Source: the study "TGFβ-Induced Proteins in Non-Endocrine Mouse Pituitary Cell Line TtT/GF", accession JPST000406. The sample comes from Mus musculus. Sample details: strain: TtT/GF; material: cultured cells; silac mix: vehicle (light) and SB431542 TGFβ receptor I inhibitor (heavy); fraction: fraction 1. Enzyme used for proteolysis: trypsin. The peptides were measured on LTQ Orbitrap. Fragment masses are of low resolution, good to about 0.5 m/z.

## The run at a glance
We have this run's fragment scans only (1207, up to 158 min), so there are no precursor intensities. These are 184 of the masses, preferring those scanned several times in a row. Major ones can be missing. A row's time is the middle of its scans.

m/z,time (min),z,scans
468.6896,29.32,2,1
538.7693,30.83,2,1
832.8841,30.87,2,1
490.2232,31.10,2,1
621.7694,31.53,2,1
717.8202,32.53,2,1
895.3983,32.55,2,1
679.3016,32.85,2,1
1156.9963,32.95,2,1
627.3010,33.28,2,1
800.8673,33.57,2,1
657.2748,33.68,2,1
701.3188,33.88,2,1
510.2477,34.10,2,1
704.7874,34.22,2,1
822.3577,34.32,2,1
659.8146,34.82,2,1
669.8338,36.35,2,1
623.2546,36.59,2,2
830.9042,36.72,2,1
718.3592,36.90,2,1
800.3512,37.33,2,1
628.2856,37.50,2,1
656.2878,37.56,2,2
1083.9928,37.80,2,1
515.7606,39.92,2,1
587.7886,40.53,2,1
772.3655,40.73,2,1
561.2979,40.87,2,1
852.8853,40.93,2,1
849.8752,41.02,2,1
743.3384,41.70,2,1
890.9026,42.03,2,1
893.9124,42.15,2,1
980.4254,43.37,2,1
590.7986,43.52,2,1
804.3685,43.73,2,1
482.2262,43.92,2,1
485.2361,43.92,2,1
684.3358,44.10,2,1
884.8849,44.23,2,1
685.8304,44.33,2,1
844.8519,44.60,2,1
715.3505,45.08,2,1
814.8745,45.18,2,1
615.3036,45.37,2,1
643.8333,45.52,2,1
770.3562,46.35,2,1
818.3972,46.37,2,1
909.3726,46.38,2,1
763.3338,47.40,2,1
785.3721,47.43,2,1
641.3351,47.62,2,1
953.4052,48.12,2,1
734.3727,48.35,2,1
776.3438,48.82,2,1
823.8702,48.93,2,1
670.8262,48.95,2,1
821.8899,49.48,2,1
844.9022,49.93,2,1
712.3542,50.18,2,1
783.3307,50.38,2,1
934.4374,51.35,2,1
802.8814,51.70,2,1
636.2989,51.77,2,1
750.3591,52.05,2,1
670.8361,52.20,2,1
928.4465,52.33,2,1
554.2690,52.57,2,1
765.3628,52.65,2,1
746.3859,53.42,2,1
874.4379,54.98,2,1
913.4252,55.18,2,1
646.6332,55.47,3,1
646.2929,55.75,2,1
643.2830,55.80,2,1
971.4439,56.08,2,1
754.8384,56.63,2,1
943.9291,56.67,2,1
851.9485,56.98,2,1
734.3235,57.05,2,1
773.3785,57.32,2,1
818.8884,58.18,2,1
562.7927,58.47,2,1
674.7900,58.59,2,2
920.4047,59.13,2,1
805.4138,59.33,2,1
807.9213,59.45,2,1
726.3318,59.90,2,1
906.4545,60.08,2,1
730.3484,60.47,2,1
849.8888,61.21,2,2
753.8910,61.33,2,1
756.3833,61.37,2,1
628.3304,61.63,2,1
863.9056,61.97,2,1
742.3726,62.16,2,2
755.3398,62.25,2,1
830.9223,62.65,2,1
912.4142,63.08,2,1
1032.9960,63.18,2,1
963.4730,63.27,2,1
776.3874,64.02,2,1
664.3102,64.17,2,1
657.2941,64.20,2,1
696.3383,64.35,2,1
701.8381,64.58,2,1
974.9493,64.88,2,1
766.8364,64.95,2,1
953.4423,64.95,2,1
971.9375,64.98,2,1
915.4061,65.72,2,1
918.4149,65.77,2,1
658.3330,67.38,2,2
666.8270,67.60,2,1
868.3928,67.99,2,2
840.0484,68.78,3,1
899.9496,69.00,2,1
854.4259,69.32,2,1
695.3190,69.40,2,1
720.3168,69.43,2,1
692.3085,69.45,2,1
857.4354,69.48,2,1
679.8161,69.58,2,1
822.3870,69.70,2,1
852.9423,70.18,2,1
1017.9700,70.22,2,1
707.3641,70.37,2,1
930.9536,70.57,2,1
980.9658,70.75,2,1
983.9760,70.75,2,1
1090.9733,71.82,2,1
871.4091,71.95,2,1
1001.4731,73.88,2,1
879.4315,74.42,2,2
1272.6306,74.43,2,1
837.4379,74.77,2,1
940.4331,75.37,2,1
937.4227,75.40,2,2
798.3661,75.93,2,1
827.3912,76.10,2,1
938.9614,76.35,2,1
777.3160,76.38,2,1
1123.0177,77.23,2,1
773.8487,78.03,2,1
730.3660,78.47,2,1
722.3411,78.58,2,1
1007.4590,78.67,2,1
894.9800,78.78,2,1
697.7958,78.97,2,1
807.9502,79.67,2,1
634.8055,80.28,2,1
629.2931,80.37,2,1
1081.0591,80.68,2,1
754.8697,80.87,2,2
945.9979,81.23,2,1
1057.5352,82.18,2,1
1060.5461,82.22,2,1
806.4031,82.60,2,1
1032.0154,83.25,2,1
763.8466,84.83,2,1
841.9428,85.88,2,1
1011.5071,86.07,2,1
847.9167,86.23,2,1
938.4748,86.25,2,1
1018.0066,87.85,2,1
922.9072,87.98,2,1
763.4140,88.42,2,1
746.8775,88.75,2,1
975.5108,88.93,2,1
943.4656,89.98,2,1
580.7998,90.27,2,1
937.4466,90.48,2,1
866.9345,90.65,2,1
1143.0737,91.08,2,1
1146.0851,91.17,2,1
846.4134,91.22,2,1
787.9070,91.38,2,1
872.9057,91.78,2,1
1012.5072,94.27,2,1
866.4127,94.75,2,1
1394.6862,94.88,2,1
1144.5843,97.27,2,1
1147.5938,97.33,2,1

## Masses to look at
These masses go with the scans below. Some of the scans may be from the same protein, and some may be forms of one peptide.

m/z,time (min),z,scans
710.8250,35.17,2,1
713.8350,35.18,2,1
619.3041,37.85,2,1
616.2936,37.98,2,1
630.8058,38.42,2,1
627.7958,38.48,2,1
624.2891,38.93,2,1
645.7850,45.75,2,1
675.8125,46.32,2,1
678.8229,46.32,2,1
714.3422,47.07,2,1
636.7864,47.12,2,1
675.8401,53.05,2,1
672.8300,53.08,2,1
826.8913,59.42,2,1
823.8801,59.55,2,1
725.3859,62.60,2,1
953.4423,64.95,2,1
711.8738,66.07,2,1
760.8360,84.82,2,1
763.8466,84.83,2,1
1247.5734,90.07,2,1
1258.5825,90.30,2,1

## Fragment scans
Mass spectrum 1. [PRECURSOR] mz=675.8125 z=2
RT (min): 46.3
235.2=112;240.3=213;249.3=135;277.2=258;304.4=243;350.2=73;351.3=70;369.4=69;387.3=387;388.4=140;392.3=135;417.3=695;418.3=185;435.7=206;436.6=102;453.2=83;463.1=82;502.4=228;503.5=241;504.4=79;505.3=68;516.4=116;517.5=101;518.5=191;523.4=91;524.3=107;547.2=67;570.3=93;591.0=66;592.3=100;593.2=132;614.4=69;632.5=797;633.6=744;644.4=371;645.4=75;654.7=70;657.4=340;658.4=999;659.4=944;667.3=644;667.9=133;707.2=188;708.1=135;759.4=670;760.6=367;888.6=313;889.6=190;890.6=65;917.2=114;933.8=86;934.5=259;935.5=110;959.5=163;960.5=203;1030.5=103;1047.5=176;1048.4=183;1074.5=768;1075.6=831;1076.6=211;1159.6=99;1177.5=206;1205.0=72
Ion assignments: 417.3 -> y(3) +LER; 516.4 -> y(4) +V; 644.4 -> y(5) +Q; 759.4 -> y(6) +D; 888.6 -> y(7) +E; 959.5 -> y(8) +A; 1074.5 -> y(9) +D; 277.2 -> b(2) +FE; 392.3 -> b(3) +D; 463.1 -> b(4) +A; 592.3 -> b(5) +E; 707.2 -> b(6) +D; 934.5 -> b(8) +QV; 1047.5 -> b(9) +L; 1030.5 -> b(9)-NH3; 1159.6 -> b(10)-NH3; 249.3 -> a(2); 667.3 -> p-H2O++; 418.3 -> y(3) isotope; 645.4 -> y(5) isotope; 760.6 -> y(6) isotope; 889.6 -> y(7) isotope; 935.5 -> b(8) isotope
Candidates, best first:
  FEDAEDQVLER (confident, 99%)
From: Nestin (Nes, Q6P5H2)

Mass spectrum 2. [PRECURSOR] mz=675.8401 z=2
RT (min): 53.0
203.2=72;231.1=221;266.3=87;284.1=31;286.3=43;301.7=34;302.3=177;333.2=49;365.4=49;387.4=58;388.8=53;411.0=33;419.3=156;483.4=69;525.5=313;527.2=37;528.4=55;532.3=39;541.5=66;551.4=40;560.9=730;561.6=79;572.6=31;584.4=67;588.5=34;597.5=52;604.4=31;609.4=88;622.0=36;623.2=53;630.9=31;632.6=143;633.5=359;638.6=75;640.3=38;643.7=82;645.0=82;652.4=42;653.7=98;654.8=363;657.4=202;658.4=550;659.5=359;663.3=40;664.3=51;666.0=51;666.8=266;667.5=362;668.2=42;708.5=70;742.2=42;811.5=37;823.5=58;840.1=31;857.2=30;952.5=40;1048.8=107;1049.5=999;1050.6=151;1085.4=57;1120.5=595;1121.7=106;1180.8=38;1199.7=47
Ion assignments: 266.3 -> y(2) +LK[Label:13C(6)]; 609.4 -> y(5) +DLD; 708.5 -> y(6) +V; 823.5 -> y(7) +D; 1049.5 -> y(9) +PE; 525.5 -> y(9)++; 1120.5 -> y(10) +A; 560.9 -> y(10)++; 231.1 -> b(2) +TE; 302.3 -> b(3) +A; 528.4 -> b(5) +PE; 742.2 -> b(7) +DV; 857.2 -> b(8) +D; 1085.4 -> b(10) +LD; 284.1 -> b(3)-H2O; 203.2 -> a(2); 666.8 -> p-H2O++; 1050.6 -> y(9) isotope; 1121.7 -> y(10) isotope
Candidates, best first:
  TEAPEDVDLDLK[Label:13C(6)] (confident, 99%)
From: LIM domain and actin-binding protein 1 (Lima1, Q9ERG0)

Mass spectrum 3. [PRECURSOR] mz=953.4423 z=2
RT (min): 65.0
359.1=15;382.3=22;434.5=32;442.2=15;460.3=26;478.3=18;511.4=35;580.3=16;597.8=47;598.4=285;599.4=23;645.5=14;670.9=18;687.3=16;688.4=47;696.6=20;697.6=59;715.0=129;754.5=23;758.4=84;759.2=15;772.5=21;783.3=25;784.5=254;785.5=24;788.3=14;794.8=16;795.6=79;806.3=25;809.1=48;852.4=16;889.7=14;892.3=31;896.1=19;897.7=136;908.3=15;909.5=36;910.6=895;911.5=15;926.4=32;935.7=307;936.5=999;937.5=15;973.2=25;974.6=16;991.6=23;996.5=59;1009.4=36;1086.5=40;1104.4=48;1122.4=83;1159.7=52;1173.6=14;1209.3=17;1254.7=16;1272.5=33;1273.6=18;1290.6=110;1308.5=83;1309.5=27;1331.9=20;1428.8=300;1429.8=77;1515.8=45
Ion assignments: 382.3 -> y(3) +NSR[Label:13C(6)]; 511.4 -> y(4) +E; 598.4 -> y(5) +S; 697.6 -> y(6) +V; 784.5 -> y(7) +S; 897.7 -> y(8) +L; 996.5 -> y(9) +V; 1159.7 -> y(10) +Y; 1331.9 -> y(12) +GD; 1428.8 -> y(13) +P; 715.0 -> y(13)++; 1515.8 -> y(14) +S; 758.4 -> y(14)++; 809.1 -> y(15)++ +T; 910.6 -> b(9); 1009.4 -> b(10) +V; 1122.4 -> b(11) +L; 1308.5 -> b(13) +SV; 460.3 -> b(5)-H2O; 892.3 -> b(9)-H2O; 991.6 -> b(10)-H2O; 1290.6 -> b(13)-H2O; 599.4 -> y(5) isotope; 785.5 -> y(7) isotope; 911.5 -> b(9) isotope; 1309.5 -> b(13) isotope; 1429.8 -> y(13) isotope
Candidates, best first:
  DSSTSPGDYVLSVSENSR[Label:13C(6)] (confident, 99%)
From: Adapter molecule crk (Crk, Q64010)

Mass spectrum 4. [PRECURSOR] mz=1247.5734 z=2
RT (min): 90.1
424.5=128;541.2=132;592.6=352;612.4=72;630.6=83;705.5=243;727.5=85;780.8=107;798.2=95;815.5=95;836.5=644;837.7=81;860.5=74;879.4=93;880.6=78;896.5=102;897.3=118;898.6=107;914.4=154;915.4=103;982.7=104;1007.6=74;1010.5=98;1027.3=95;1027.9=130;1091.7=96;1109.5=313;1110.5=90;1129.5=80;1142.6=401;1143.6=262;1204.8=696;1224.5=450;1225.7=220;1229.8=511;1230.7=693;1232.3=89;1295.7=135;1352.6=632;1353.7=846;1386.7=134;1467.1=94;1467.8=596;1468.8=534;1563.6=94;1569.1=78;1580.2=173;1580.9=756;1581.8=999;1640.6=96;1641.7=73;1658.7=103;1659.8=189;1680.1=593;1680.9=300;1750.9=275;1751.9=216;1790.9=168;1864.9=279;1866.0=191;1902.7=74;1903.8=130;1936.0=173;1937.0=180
Ion assignments: 592.6 -> y(6); 705.5 -> y(7) +L; 836.5 -> y(8) +M; 1109.5 -> y(10) +C[Carbamidomethyl]I; 1224.5 -> y(11) +D; 1295.7 -> y(12) +A; 1352.6 -> y(13) +G; 1467.8 -> y(14) +D; 1580.9 -> y(15) +L; 1680.1 -> y(16) +V; 1750.9 -> y(17) +A; 1864.9 -> y(18) +N; 1936.0 -> y(19) +A; 630.6 -> b(7); 815.5 -> b(9) +NA; 914.4 -> b(10) +V; 1142.6 -> b(12) +LD; 1658.7 -> b(17); 1902.7 -> b(19) +ML; 1091.7 -> y(10)-H2O; 541.2 -> b(6)-H2O; 612.4 -> b(7)-H2O; 727.5 -> b(8)-NH3; 896.5 -> b(10)-H2O; 897.3 -> b(10)-NH3; 1010.5 -> b(11)-NH3; 915.4 -> b(10) isotope; 1110.5 -> y(10) isotope; 1143.6 -> b(12) isotope; 1468.8 -> y(14) isotope; 1751.9 -> y(17) isotope; 1866.0 -> y(18) isotope; 1937.0 -> y(19) isotope
Candidates, best first:
  AEGSDVANAVLDGADC[Carbamidomethyl]IMLSGETAK (confident, 99%)
From: Pyruvate kinase PKM (Pkm, P52480)

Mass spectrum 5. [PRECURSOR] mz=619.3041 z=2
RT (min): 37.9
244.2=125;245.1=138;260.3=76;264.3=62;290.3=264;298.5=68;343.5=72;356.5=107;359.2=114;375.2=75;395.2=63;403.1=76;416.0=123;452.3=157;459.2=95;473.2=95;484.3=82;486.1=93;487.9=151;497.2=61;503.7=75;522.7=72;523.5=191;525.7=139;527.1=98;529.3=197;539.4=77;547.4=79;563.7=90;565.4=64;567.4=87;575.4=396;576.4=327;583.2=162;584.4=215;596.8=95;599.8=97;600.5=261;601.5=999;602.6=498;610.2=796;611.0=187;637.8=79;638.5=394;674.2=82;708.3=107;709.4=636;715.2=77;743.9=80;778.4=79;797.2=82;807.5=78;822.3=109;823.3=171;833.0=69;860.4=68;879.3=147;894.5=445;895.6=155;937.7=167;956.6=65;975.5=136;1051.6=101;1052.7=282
Ion assignments: 395.2 -> y(3) +LEK[Label:13C(6)]; 452.3 -> y(4) +G; 523.5 -> y(5) +A; 638.5 -> y(6) +D; 709.4 -> y(7) +A; 937.7 -> y(9) +DL; 1052.7 -> y(10) +D; 527.1 -> y(10)++; 416.0 -> b(4); 529.3 -> b(5) +L; 600.5 -> b(6) +A; 956.6 -> b(10); 264.3 -> y(2)-H2O; 610.2 -> p-H2O++
Candidates, best first:
  ANDDLADAGLEK[Label:13C(6)] (confident, 99%)
From: Ras-related GTP-binding protein C (Rragc, Q99K70) (or a close relative)

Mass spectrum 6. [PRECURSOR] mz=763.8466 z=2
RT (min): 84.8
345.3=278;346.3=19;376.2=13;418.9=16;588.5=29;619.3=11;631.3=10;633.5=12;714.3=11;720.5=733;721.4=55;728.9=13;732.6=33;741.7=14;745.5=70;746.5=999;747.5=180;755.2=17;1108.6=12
Ion assignments: 588.5 -> y(4); 732.6 -> y(6) +GS
Candidates, best first:
  DESSDNFGSFFLR[Label:13C(6)] (likely, 75%)
  something else (unlikely, 25%)
From: Leucine-rich PPR motif-containing protein, mitochondrial (Lrpprc, Q6PB66), if the peptide is right

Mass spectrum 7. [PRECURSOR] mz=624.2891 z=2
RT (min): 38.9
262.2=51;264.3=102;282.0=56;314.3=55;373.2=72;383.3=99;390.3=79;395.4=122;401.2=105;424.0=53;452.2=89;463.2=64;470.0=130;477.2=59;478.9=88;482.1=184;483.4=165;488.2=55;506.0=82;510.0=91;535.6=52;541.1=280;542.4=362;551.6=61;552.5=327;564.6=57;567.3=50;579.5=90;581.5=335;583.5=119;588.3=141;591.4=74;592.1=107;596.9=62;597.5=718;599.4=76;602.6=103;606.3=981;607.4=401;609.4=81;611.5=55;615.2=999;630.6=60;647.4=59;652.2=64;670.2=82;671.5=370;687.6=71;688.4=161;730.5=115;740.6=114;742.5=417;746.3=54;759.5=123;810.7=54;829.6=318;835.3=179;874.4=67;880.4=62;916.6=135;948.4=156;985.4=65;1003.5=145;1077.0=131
Ion assignments: 395.4 -> y(3) +LEK[Label:13C(6)]; 542.4 -> y(4) +F; 671.5 -> y(5) +E; 742.5 -> y(6) +A; 829.6 -> y(7) +S; 916.6 -> y(8) +S; 1003.5 -> y(9) +S; 264.3 -> y(2)-H2O; 314.3 -> b(3)-H2O; 401.2 -> b(4)-H2O; 488.2 -> b(5)-H2O; 688.4 -> b(7)-H2O; 835.3 -> b(8)-H2O; 948.4 -> b(9)-H2O; 615.2 -> p-H2O++
Candidates, best first:
  EDSSSAEFLEK[Label:13C(6)] (confident, 99%)
From: Sorting nexin-1 (Snx1, Q9WV80)

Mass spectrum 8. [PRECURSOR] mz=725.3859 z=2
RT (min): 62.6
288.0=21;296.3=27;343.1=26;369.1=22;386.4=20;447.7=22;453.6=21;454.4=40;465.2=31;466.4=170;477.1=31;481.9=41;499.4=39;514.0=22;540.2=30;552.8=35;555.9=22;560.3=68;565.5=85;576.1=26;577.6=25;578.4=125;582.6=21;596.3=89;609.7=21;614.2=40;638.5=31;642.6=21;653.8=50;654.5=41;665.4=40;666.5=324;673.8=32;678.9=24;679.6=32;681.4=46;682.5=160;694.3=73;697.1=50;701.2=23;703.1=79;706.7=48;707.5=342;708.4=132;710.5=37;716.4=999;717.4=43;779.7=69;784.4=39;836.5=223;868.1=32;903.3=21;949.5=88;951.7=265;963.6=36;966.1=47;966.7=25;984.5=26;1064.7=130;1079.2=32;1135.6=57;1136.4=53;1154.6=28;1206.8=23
Ion assignments: 296.3 -> y(2) +DR[Label:13C(6)]; 466.4 -> y(4) +AV; 565.5 -> y(5) +V; 666.5 -> y(6) +T; 779.7 -> y(7) +I; 836.5 -> y(8) +G; 951.7 -> y(9) +D; 1064.7 -> y(10) +L; 1206.8 -> y(12) +AA; 386.4 -> b(4); 499.4 -> b(5) +L; 784.4 -> b(8) +DGI; 984.5 -> b(10) +TV; 596.3 -> b(6)-H2O; 654.5 -> b(7)-NH3; 966.7 -> b(10)-H2O; 716.4 -> p-H2O++
Candidates, best first:
  QDAALDGITVAVDR[Label:13C(6)] (confident, 99%)
From: Synaptosomal-associated protein 47 (Snap47, Q8R570)

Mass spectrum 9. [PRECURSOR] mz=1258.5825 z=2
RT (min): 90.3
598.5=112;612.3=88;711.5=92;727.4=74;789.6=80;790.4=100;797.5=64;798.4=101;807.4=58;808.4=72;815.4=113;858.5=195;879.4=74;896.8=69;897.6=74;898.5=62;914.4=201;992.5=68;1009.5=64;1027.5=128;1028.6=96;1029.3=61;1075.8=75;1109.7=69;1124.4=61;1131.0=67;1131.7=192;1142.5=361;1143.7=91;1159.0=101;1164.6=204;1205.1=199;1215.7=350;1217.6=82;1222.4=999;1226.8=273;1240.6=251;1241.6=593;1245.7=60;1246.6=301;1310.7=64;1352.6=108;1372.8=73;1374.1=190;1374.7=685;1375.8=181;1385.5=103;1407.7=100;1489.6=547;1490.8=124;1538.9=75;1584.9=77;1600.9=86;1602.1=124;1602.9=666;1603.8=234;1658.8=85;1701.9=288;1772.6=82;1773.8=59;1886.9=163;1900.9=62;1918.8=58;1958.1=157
Relative to scan 4, this peptide measures about 22.02 Da heavier. Shared peaks include scan 4's b(9), b(10), b(12) and b(17). Moved by the same mass: that scan's y(8) to 858.5, y(10) to 1131.7, y(11) to 1246.6, y(13) to 1374.7, y(14) to 1489.6.
Ion assignments: 598.5 -> y(6); 711.5 -> y(7) +L; 858.5 -> y(8) +M[Oxidation]; 1131.7 -> y(10) +C[Carbamidomethyl]I; 1246.6 -> y(11) +D; 1374.7 -> y(13) +GA; 1489.6 -> y(14) +D; 1602.9 -> y(15) +L; 1701.9 -> y(16) +V; 1886.9 -> y(18) +NA; 1958.1 -> y(19) +A; 1029.3 -> y(20)++ +V; 1159.0 -> y(23)++ +GSD; 815.4 -> b(9); 914.4 -> b(10) +V; 1027.5 -> b(11) +L; 1142.5 -> b(12) +D; 1385.5 -> b(15) +GAD; 1658.8 -> b(17) +C[Carbamidomethyl]I; 1918.8 -> b(19) +M[Oxidation]L; 1584.9 -> y(15)-H2O; 612.3 -> b(7)-H2O; 727.4 -> b(8)-NH3; 797.5 -> b(9)-H2O; 798.4 -> b(9)-NH3; 897.6 -> b(10)-NH3; 1009.5 -> b(11)-H2O; 1124.4 -> b(12)-H2O; 1900.9 -> b(19)-H2O; 1028.6 -> b(11) isotope; 1375.8 -> y(13) isotope; 1490.8 -> y(14) isotope; 1603.8 -> y(15) isotope
Candidates, best first:
  AEGSDVANAVLDGADC[Carbamidomethyl]IM[Oxidation]LSGETAK[Label:13C(6)] (confident, 99%)
From: Pyruvate kinase PKM (Pkm, P52480)

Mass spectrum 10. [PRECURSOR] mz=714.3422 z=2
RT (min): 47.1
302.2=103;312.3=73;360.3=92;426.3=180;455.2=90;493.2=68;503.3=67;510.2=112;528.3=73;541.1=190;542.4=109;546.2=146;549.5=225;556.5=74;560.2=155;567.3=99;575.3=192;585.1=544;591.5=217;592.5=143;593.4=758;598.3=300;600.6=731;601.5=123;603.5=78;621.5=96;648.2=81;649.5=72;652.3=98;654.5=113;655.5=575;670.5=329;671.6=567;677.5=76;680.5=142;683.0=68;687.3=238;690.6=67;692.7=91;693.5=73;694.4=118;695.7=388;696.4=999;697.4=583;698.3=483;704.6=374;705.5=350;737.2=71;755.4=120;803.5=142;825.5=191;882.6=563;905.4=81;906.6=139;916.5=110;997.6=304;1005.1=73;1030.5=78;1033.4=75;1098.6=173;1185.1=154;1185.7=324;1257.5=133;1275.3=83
Ion assignments: 426.3 -> y(3) +C[Carbamidomethyl]LK[Label:13C(6)]; 598.3 -> y(5) +GD; 655.5 -> y(6) +G; 825.5 -> y(8) +LG; 882.6 -> y(9) +G; 997.6 -> y(10) +D; 1098.6 -> y(11) +T; 1185.7 -> y(12) +S; 593.4 -> y(12)++; 546.2 -> b(5); 603.5 -> b(6) +G; 694.4 -> y(7)-H2O; 312.3 -> b(3)-H2O; 528.3 -> b(5)-H2O; 755.4 -> b(8)-H2O; 1257.5 -> b(13)-H2O; 302.2 -> a(3); 575.3 -> a(6); 541.1 -> y(4) or y(11)-H2O++
Candidates, best first:
  EISTDGLGGGDC[Carbamidomethyl]LK[Label:13C(6)] (confident, 99%)
From: 1-acyl-sn-glycerol-3-phosphate acyltransferase alpha (Agpat1, O35083)

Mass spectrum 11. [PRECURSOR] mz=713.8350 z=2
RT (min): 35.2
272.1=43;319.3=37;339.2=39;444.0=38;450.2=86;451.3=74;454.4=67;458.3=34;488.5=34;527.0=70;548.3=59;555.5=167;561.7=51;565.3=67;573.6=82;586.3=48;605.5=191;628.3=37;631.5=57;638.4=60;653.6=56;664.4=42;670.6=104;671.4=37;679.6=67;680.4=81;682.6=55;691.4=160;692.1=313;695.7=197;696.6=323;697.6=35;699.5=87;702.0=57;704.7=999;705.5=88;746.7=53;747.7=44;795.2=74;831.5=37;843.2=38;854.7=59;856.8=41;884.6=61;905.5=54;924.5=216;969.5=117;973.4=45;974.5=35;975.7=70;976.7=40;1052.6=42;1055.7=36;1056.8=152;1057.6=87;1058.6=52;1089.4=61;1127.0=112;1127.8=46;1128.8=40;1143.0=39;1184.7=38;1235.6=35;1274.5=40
Ion assignments: 339.2 -> y(3) +ADK[Label:13C(6)]; 454.4 -> y(4) +D; 638.4 -> y(6) +LA; 854.7 -> y(8) +SE; 969.5 -> y(9) +D; 1056.8 -> y(10) +S; 458.3 -> b(5); 573.6 -> b(6) +D; 555.5 -> b(6)-H2O; 884.6 -> b(9)-H2O; 704.7 -> p-H2O++; 1057.6 -> y(10) isotope
Candidates, best first:
  LGEASDSELADADK[Label:13C(6)] (confident, 99%)
From: Centrosomal protein of 170 kDa (Cep170, Q6A065)

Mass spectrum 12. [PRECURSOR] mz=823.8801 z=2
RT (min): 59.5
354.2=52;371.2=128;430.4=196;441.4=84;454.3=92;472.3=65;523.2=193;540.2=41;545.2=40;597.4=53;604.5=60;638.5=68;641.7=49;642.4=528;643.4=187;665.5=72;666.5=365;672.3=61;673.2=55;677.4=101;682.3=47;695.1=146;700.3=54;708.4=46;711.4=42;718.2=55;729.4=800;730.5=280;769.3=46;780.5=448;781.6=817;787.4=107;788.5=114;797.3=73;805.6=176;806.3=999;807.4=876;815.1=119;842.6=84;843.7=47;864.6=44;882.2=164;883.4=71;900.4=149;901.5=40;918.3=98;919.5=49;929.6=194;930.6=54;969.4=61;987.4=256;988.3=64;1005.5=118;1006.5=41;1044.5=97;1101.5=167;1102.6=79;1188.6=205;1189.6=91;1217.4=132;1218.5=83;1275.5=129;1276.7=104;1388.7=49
Ion assignments: 430.4 -> y(3) +PWK; 545.2 -> y(4) +D; 642.4 -> y(5) +P; 729.4 -> y(6) +S; 842.6 -> y(7) +L; 929.6 -> y(8) +S; 1044.5 -> y(9) +D; 1101.5 -> y(10) +G; 1188.6 -> y(11) +S; 1275.5 -> y(12) +S; 638.5 -> y(12)++; 1388.7 -> y(13) +L; 695.1 -> y(13)++; 718.2 -> b(7); 1005.5 -> b(10) +SLS; 1102.6 -> b(11) +P; 711.4 -> y(6)-H2O; 354.2 -> b(3)-H2O; 441.4 -> b(4)-H2O; 700.3 -> b(7)-H2O; 787.4 -> b(8)-H2O; 900.4 -> b(9)-H2O; 815.1 -> p-H2O++; 643.4 -> y(5) isotope; 730.5 -> y(6) isotope; 843.7 -> y(7) isotope; 930.6 -> y(8) isotope; 1006.5 -> b(10) isotope; 1189.6 -> y(11) isotope; 1276.7 -> y(12) isotope
Candidates, best first:
  EELSSGDSLSPDPWK (confident, 99%)
From: Afadin (Afdn, Q9QZQ1)

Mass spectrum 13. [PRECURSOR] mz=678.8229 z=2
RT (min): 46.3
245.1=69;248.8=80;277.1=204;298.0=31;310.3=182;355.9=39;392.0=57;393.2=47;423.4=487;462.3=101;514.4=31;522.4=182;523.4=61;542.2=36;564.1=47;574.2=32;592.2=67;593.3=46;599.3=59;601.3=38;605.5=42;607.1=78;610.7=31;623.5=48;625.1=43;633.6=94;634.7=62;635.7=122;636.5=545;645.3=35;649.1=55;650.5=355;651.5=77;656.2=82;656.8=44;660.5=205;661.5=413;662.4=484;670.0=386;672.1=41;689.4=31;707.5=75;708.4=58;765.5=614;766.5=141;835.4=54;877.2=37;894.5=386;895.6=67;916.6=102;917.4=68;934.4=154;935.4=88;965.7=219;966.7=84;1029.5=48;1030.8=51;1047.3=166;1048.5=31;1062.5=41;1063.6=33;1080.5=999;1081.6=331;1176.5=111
Against scan 1, this peptide measures about 6.02 Da heavier. Recurring here: that scan's b(2), b(3), b(5), b(6), b(8) and b(9). Moved by the same mass: that scan's y(3) to 423.4, y(4) to 522.4, y(5) to 650.5, y(6) to 765.5, y(7) to 894.5.
Ion assignments: 310.3 -> y(2) +ER[Label:13C(6)]; 423.4 -> y(3) +L; 522.4 -> y(4) +V; 650.5 -> y(5) +Q; 765.5 -> y(6) +D; 894.5 -> y(7) +E; 965.7 -> y(8) +A; 1080.5 -> y(9) +D; 605.5 -> y(10)++ +E; 277.1 -> b(2) +FE; 392.0 -> b(3) +D; 592.2 -> b(5) +AE; 707.5 -> b(6) +D; 835.4 -> b(7) +Q; 934.4 -> b(8) +V; 1047.3 -> b(9) +L; 1176.5 -> b(10) +E; 633.6 -> y(5)-NH3; 1062.5 -> y(9)-H2O; 574.2 -> b(5)-H2O; 689.4 -> b(6)-H2O; 916.6 -> b(8)-H2O; 1029.5 -> b(9)-H2O; 670.0 -> p-H2O++; 523.4 -> y(4) isotope; 651.5 -> y(5) isotope; 766.5 -> y(6) isotope; 895.6 -> y(7) isotope; 935.4 -> b(8) isotope; 966.7 -> y(8) isotope; 1048.5 -> b(9) isotope; 1081.6 -> y(9) isotope
Candidates, best first:
  FEDAEDQVLER[Label:13C(6)] (confident, 99%)
From: Nestin (Nes, Q6P5H2)

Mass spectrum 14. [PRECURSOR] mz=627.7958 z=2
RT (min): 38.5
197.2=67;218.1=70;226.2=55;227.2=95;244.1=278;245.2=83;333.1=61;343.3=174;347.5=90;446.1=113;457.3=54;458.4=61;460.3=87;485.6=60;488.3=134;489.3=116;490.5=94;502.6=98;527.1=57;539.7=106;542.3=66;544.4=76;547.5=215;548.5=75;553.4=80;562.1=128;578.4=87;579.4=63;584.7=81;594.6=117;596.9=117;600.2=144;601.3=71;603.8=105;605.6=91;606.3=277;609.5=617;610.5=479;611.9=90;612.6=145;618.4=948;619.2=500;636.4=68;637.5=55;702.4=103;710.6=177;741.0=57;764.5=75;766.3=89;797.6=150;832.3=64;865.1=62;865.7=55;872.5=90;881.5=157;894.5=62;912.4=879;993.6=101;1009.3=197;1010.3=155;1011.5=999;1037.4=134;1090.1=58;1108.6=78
Ion assignments: 218.1 -> y(2) +AK; 460.3 -> y(4) +LE; 547.5 -> y(5) +S; 710.6 -> y(6) +Y; 797.6 -> y(7) +S; 912.4 -> y(8) +D; 1011.5 -> y(9) +V; 244.1 -> b(2) +DQ; 343.3 -> b(3) +V; 458.4 -> b(4) +D; 1037.4 -> b(9); 1108.6 -> b(10) +A; 894.5 -> y(8)-H2O; 993.6 -> y(9)-H2O; 226.2 -> b(2)-H2O; 227.2 -> b(2)-NH3; 527.1 -> b(5)-H2O; 618.4 -> p-H2O++; 548.5 -> y(5) isotope
Candidates, best first:
  DQVDSYSLEAK (confident, 99%)
From: Echinoderm microtubule-associated protein-like 1 (Eml1, Q05BC3)

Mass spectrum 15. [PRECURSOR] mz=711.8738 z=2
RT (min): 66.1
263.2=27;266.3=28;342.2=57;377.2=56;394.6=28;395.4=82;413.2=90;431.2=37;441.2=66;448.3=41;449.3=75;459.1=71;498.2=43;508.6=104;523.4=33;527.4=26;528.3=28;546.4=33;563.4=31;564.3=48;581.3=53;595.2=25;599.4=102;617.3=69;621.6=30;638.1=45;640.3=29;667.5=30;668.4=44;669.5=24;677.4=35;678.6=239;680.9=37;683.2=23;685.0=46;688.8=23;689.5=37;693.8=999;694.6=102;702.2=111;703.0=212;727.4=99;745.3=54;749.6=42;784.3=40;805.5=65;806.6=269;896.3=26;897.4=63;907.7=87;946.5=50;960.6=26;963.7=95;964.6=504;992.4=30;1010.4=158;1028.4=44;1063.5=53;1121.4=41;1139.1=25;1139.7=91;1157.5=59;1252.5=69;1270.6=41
Ion assignments: 266.3 -> y(2) +IK[Label:13C(6)]; 395.4 -> y(3) +E; 508.6 -> y(4) +L; 621.6 -> y(5) +L; 678.6 -> y(6) +G; 749.6 -> y(7) +A; 806.6 -> y(8) +G; 907.7 -> y(9) +T; 964.6 -> y(10) +G; 459.1 -> b(4); 617.3 -> b(6) +GT; 745.3 -> b(8) +GA; 1028.4 -> b(11) +GLL; 1270.6 -> b(13) +EI; 342.2 -> b(3)-H2O; 441.2 -> b(4)-H2O; 498.2 -> b(5)-H2O; 599.4 -> b(6)-H2O; 727.4 -> b(8)-H2O; 784.3 -> b(9)-H2O; 897.4 -> b(10)-H2O; 1010.4 -> b(11)-H2O; 1139.7 -> b(12)-H2O; 431.2 -> a(4); 703.0 -> p-H2O++
Candidates, best first:
  EDDVGTGAGLLEIK[Label:13C(6)] (confident, 99%)
From: T-complex protein 1 subunit gamma (Cct3, P80318)

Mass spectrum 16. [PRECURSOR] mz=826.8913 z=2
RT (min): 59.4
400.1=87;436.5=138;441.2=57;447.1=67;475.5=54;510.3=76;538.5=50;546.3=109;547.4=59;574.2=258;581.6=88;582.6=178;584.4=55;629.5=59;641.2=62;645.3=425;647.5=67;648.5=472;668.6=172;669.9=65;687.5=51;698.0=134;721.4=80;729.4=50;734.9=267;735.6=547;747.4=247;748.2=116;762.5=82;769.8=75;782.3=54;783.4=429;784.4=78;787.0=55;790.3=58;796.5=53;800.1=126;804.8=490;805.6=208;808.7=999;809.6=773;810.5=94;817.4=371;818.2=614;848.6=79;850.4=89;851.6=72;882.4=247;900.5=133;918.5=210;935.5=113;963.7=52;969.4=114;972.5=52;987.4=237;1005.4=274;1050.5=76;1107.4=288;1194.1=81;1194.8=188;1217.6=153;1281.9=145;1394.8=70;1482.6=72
Relative to scan 12, this peptide measures about 6.02 Da heavier. The peaks in common include that scan's b(10). Moved by the same mass: that scan's y(3) to 436.5, y(5) to 648.5, y(6) to 735.6, y(7) to 848.6, y(8) to 935.5.
Ion assignments: 436.5 -> y(3) +PWK[Label:13C(6)]; 648.5 -> y(5) +PD; 735.6 -> y(6) +S; 848.6 -> y(7) +L; 935.5 -> y(8) +S; 1050.5 -> y(9) +D; 1107.4 -> y(10) +G; 1194.8 -> y(11) +S; 1281.9 -> y(12) +S; 1394.8 -> y(13) +L; 698.0 -> y(13)++; 762.5 -> y(14)++ +E; 546.3 -> b(5); 918.5 -> b(9); 1005.4 -> b(10) +S; 1217.6 -> b(12) +PD; 441.2 -> b(4)-H2O; 900.5 -> b(9)-H2O; 818.2 -> p-H2O++
Candidates, best first:
  EELSSGDSLSPDPWK[Label:13C(6)] (confident, 99%)
From: Afadin (Afdn, Q9QZQ1)

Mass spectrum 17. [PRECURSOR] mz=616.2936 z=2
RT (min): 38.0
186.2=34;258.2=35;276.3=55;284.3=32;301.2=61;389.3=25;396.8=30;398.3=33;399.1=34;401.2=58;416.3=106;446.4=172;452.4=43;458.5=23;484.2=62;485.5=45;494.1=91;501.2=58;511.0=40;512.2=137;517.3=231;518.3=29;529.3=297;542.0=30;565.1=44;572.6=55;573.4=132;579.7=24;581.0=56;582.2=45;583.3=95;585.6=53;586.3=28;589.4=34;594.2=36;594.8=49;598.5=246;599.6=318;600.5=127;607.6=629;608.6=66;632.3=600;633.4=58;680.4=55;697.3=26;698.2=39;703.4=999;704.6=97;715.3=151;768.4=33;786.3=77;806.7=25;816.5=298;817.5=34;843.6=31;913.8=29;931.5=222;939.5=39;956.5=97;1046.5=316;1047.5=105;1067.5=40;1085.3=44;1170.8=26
Compared with scan 5, the neutral mass is about 6.02 Da lighter. Shared peaks include that scan's b(4), b(5) and b(10). Shifted by that mass: that scan's y(3) to 389.3, y(4) to 446.4, y(5) to 517.3, y(6) to 632.3, y(7) to 703.4.
Ion assignments: 276.3 -> y(2) +EK; 389.3 -> y(3) +L; 446.4 -> y(4) +G; 517.3 -> y(5) +A; 632.3 -> y(6) +D; 703.4 -> y(7) +A; 816.5 -> y(8) +L; 931.5 -> y(9) +D; 1046.5 -> y(10) +D; 581.0 -> y(11)++ +N; 186.2 -> b(2) +AN; 301.2 -> b(3) +D; 416.3 -> b(4) +D; 529.3 -> b(5) +L; 715.3 -> b(7) +AD; 786.3 -> b(8) +A; 956.5 -> b(10) +GL; 258.2 -> y(2)-H2O; 284.3 -> b(3)-NH3; 398.3 -> b(4)-H2O; 399.1 -> b(4)-NH3; 512.2 -> b(5)-NH3; 583.3 -> b(6)-NH3; 697.3 -> b(7)-H2O; 768.4 -> b(8)-H2O; 939.5 -> b(10)-NH3; 1067.5 -> b(11)-H2O; 501.2 -> a(5); 607.6 -> p-H2O++; 518.3 -> y(5) isotope; 633.4 -> y(6) isotope; 704.6 -> y(7) isotope; 817.5 -> y(8) isotope; 1047.5 -> y(10) isotope
Candidates, best first:
  ANDDLADAGLEK (confident, 99%)
From: Ras-related GTP-binding protein C (Rragc, Q99K70) (or a close relative)

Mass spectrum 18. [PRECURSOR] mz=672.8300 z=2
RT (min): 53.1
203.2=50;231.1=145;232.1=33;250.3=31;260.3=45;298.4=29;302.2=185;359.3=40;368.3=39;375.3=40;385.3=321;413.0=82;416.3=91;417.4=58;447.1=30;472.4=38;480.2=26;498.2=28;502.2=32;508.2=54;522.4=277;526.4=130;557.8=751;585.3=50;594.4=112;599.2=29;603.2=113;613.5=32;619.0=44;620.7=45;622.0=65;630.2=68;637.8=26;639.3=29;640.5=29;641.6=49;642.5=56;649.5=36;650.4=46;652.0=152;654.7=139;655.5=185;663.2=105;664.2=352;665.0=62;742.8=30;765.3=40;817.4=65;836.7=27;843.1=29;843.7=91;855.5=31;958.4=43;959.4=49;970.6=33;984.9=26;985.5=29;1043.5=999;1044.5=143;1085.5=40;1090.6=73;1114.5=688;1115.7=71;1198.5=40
Against scan 2, this peptide measures about 6.02 Da lighter. Shared peaks include that scan's b(2), b(3) and b(10). Shifted by that mass, divided by the ion's charge: that scan's y(2) to 260.3, y(5) to 603.2, y(7) to 817.4, y(9) to 1043.5, y(9)++ to 522.4.
Ion assignments: 260.3 -> y(2) +LK; 375.3 -> y(3) +D; 603.2 -> y(5) +DL; 817.4 -> y(7) +DV; 1043.5 -> y(9) +PE; 522.4 -> y(9)++; 1114.5 -> y(10) +A; 557.8 -> y(10)++; 231.1 -> b(2) +TE; 302.2 -> b(3) +A; 970.6 -> b(9); 1085.5 -> b(10) +D; 1198.5 -> b(11) +L; 585.3 -> y(5)-H2O; 203.2 -> a(2); 664.2 -> p-H2O++; 1044.5 -> y(9) isotope; 1115.7 -> y(10) isotope
Candidates, best first:
  TEAPEDVDLDLK (confident, 99%)
From: LIM domain and actin-binding protein 1 (Lima1, Q9ERG0)

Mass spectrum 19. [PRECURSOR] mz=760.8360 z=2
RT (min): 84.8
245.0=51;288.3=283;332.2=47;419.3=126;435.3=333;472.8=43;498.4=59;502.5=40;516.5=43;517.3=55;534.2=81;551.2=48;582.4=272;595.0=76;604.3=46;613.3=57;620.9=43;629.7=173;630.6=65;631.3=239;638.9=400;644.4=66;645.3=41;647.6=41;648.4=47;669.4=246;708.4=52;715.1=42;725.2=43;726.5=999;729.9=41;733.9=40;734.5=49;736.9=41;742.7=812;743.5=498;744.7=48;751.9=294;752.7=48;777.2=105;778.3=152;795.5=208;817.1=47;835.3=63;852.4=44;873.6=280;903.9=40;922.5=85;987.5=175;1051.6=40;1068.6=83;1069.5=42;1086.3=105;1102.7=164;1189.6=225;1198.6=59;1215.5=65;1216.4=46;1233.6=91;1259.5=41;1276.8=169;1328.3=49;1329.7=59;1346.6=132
Ion assignments: 288.3 -> y(2) +LR; 435.3 -> y(3) +F; 582.4 -> y(4) +F; 669.4 -> y(5) +S; 726.5 -> y(6) +G; 873.6 -> y(7) +F; 987.5 -> y(8) +N; 1102.7 -> y(9) +D; 1189.6 -> y(10) +S; 1276.8 -> y(11) +S; 638.9 -> y(11)++; 245.0 -> b(2) +DE; 332.2 -> b(3) +S; 419.3 -> b(4) +S; 534.2 -> b(5) +D; 648.4 -> b(6) +N; 795.5 -> b(7) +F; 852.4 -> b(8) +G; 1086.3 -> b(10) +SF; 1233.6 -> b(11) +F; 1346.6 -> b(12) +L; 708.4 -> y(6)-H2O; 631.3 -> b(6)-NH3; 777.2 -> b(7)-H2O; 778.3 -> b(7)-NH3; 835.3 -> b(8)-NH3; 922.5 -> b(9)-NH3; 1068.6 -> b(10)-H2O; 1215.5 -> b(11)-H2O; 1329.7 -> b(12)-NH3; 751.9 -> p-H2O++
Candidates, best first:
  DESSDNFGSFFLR (confident, 99%)
From: Leucine-rich PPR motif-containing protein, mitochondrial (Lrpprc, Q6PB66)

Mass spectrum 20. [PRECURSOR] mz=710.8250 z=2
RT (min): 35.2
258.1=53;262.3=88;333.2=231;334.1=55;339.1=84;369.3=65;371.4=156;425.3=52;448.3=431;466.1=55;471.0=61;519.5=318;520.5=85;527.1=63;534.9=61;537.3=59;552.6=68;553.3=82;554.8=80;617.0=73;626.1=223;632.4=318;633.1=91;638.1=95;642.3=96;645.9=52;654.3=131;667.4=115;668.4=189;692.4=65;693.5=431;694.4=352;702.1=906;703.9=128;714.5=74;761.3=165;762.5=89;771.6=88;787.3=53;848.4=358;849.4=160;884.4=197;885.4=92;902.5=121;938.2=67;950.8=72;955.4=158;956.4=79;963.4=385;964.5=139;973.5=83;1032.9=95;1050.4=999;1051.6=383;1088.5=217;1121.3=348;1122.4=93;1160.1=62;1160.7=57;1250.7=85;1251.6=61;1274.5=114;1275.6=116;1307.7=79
Against scan 11, the neutral mass is about 6.02 Da lighter. Moved by the same mass: that scan's y(3) to 333.2, y(4) to 448.3, y(6) to 632.4, y(8) to 848.4, y(9) to 963.4.
Ion assignments: 262.3 -> y(2) +DK; 333.2 -> y(3) +A; 448.3 -> y(4) +D; 519.5 -> y(5) +A; 632.4 -> y(6) +L; 761.3 -> y(7) +E; 848.4 -> y(8) +S; 963.4 -> y(9) +D; 1050.4 -> y(10) +S; 1121.3 -> y(11) +A; 1250.7 -> y(12) +E; 626.1 -> y(12)++; 1307.7 -> y(13) +G; 654.3 -> y(13)++; 371.4 -> b(4); 902.5 -> b(9); 973.5 -> b(10) +A; 1088.5 -> b(11) +D; 1274.5 -> b(13) +AD; 642.3 -> b(7)-H2O; 884.4 -> b(9)-H2O; 955.4 -> b(10)-H2O; 702.1 -> p-H2O++; 520.5 -> y(5) isotope; 849.4 -> y(8) isotope; 885.4 -> b(9)-H2O isotope; 956.4 -> b(10)-H2O isotope; 964.5 -> y(9) isotope; 1051.6 -> y(10) isotope; 1122.4 -> y(11) isotope; 1251.6 -> y(12) isotope
Candidates, best first:
  LGEASDSELADADK (confident, 99%)
From: Centrosomal protein of 170 kDa (Cep170, Q6A065)

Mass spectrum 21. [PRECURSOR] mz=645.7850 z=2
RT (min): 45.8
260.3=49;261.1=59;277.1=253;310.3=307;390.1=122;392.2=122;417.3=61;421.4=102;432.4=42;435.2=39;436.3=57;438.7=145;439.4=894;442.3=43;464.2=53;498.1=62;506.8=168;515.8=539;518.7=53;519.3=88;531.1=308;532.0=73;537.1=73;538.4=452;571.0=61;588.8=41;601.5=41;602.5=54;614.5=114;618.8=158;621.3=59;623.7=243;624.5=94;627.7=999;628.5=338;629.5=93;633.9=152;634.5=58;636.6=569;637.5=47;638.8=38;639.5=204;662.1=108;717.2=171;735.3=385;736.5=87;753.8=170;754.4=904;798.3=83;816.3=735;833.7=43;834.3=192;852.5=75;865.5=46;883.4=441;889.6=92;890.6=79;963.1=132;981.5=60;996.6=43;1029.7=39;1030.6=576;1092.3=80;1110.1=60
Ion assignments: 310.3 -> y(2) +ER[Label:13C(6)]; 439.4 -> y(3) +E; 538.4 -> y(4) +V; 639.5 -> y(5) +T; 754.4 -> y(6) +D; 883.4 -> y(7) +E; 442.3 -> y(7)++; 1030.6 -> y(8) +F; 515.8 -> y(8)++; 261.1 -> b(2) +EM; 852.5 -> b(7); 981.5 -> b(8) +E; 421.4 -> y(3)-H2O; 621.3 -> y(5)-H2O; 865.5 -> y(7)-H2O; 506.8 -> y(8)-H2O++; 390.1 -> b(3)-H2O; 519.3 -> b(4)-H2O; 735.3 -> b(6)-H2O; 834.3 -> b(7)-H2O; 636.6 -> p-H2O++
Candidates, best first:
  EMFEDTVEER[Label:13C(6)] (confident, 99%)
From: Histone-binding protein RBBP7 (Rbbp7, Q60973)

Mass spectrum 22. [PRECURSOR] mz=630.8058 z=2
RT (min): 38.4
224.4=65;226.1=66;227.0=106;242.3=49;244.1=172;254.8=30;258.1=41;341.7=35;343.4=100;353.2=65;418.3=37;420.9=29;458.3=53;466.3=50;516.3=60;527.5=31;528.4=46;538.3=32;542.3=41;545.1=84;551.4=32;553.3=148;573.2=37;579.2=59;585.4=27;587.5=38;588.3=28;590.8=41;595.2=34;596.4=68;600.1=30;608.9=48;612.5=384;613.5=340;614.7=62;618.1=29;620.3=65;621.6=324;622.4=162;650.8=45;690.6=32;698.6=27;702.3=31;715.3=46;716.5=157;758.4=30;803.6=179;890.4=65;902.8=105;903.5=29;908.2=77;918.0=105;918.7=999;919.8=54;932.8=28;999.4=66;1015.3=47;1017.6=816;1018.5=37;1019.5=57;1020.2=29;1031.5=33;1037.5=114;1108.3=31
Compared with scan 14, this peptide measures about 6.02 Da heavier. The peaks in common include that scan's b(2), b(3), b(4) and b(9). Shifted by that mass: that scan's y(4) to 466.3, y(5) to 553.3, y(6) to 716.5, y(7) to 803.6, y(8) to 918.7.
Ion assignments: 353.2 -> y(3) +EAK[Label:13C(6)]; 466.3 -> y(4) +L; 553.3 -> y(5) +S; 716.5 -> y(6) +Y; 803.6 -> y(7) +S; 918.7 -> y(8) +D; 1017.6 -> y(9) +V; 244.1 -> b(2) +DQ; 343.4 -> b(3) +V; 458.3 -> b(4) +D; 545.1 -> b(5) +S; 1037.5 -> b(9); 698.6 -> y(6)-H2O; 226.1 -> b(2)-H2O; 227.0 -> b(2)-NH3; 528.4 -> b(5)-NH3; 890.4 -> b(8)-H2O; 1019.5 -> b(9)-H2O; 621.6 -> p-H2O++; 919.8 -> y(8) isotope; 1018.5 -> y(9) isotope
Candidates, best first:
  DQVDSYSLEAK[Label:13C(6)] (confident, 99%)
From: Echinoderm microtubule-associated protein-like 1 (Eml1, Q05BC3)

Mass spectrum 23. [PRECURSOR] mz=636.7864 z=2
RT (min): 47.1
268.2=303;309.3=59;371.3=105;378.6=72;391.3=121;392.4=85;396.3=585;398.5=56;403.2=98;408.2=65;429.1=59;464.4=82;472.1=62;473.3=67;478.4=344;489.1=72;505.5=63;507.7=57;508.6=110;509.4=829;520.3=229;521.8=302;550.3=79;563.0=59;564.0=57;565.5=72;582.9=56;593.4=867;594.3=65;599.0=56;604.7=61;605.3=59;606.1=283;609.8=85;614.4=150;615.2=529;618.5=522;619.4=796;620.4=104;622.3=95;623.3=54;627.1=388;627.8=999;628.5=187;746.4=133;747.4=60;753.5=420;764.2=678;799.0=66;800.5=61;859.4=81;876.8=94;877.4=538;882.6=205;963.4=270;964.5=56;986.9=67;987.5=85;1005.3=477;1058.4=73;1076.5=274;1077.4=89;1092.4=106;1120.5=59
Ion assignments: 268.2 -> y(2) +SR[Label:13C(6)]; 396.3 -> y(3) +Q; 509.4 -> y(4) +L; 753.5 -> y(6) +LM; 882.6 -> y(7) +E; 521.8 -> y(8)++ +C[Carbamidomethyl]; 391.3 -> b(3) +DDC[Carbamidomethyl]; 520.3 -> b(4) +E; 764.2 -> b(6) +LM; 877.4 -> b(7) +L; 1092.4 -> b(9) +QS; 746.4 -> b(6)-H2O; 859.4 -> b(7)-H2O; 987.5 -> b(8)-H2O; 605.3 -> a(5); 627.8 -> p-H2O++; 747.4 -> b(6)-H2O isotope
Candidates, best first:
  DDC[Carbamidomethyl]ELMLQSR[Label:13C(6)] (confident, 99%)
From: Centrosomal protein of 170 kDa (Cep170, Q6A065)

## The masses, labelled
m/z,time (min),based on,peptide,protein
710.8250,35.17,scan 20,LGEASDSELADADK,Cep170
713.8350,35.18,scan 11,LGEASDSELADADK[Label:13C(6)],Cep170
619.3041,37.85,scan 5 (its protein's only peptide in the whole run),ANDDLADAGLEK[Label:13C(6)],Rragc (or a close relative) (rests on one peptide)
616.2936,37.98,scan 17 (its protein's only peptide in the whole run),ANDDLADAGLEK,Rragc (or a close relative) (rests on one peptide)
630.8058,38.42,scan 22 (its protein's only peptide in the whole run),DQVDSYSLEAK[Label:13C(6)],Eml1 (rests on one peptide)
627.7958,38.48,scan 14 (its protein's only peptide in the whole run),DQVDSYSLEAK,Eml1 (rests on one peptide)
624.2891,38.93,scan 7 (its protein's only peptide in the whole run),EDSSSAEFLEK[Label:13C(6)],Snx1 (rests on one peptide)
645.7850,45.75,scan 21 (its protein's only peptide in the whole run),EMFEDTVEER[Label:13C(6)],Rbbp7 (rests on one peptide)
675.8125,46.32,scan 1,FEDAEDQVLER,Nes
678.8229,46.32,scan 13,FEDAEDQVLER[Label:13C(6)],Nes
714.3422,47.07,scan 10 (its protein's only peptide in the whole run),EISTDGLGGGDC[Carbamidomethyl]LK[Label:13C(6)],Agpat1 (rests on one peptide)
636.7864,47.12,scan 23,DDC[Carbamidomethyl]ELMLQSR[Label:13C(6)],Cep170
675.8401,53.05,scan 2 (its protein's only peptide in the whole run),TEAPEDVDLDLK[Label:13C(6)],Lima1 (rests on one peptide)
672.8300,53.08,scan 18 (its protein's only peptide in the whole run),TEAPEDVDLDLK,Lima1 (rests on one peptide)
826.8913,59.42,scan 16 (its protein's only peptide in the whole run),EELSSGDSLSPDPWK[Label:13C(6)],Afdn (rests on one peptide)
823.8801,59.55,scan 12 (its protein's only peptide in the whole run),EELSSGDSLSPDPWK,Afdn (rests on one peptide)
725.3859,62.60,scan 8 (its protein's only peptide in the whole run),QDAALDGITVAVDR[Label:13C(6)],Snap47 (rests on one peptide)
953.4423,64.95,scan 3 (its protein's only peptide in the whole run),DSSTSPGDYVLSVSENSR[Label:13C(6)],Crk (rests on one peptide)
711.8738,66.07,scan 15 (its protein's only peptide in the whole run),EDDVGTGAGLLEIK[Label:13C(6)],Cct3 (rests on one peptide)
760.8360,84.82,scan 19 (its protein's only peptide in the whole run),DESSDNFGSFFLR,Lrpprc (rests on one peptide)
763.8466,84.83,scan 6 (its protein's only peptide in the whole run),DESSDNFGSFFLR[Label:13C(6)] (uncertain),"Lrpprc, if the peptide is right (rests on one peptide)"
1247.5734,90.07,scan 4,AEGSDVANAVLDGADC[Carbamidomethyl]IMLSGETAK,Pkm
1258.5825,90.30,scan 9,AEGSDVANAVLDGADC[Carbamidomethyl]IM[Oxidation]LSGETAK[Label:13C(6)],Pkm

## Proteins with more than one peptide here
- Scans 11, 20 and 23: 2 peptides of Centrosomal protein of 170 kDa (Cep170, Q6A065). These scans cover residues 28-37 and 1098-1111 of its 1588 residues.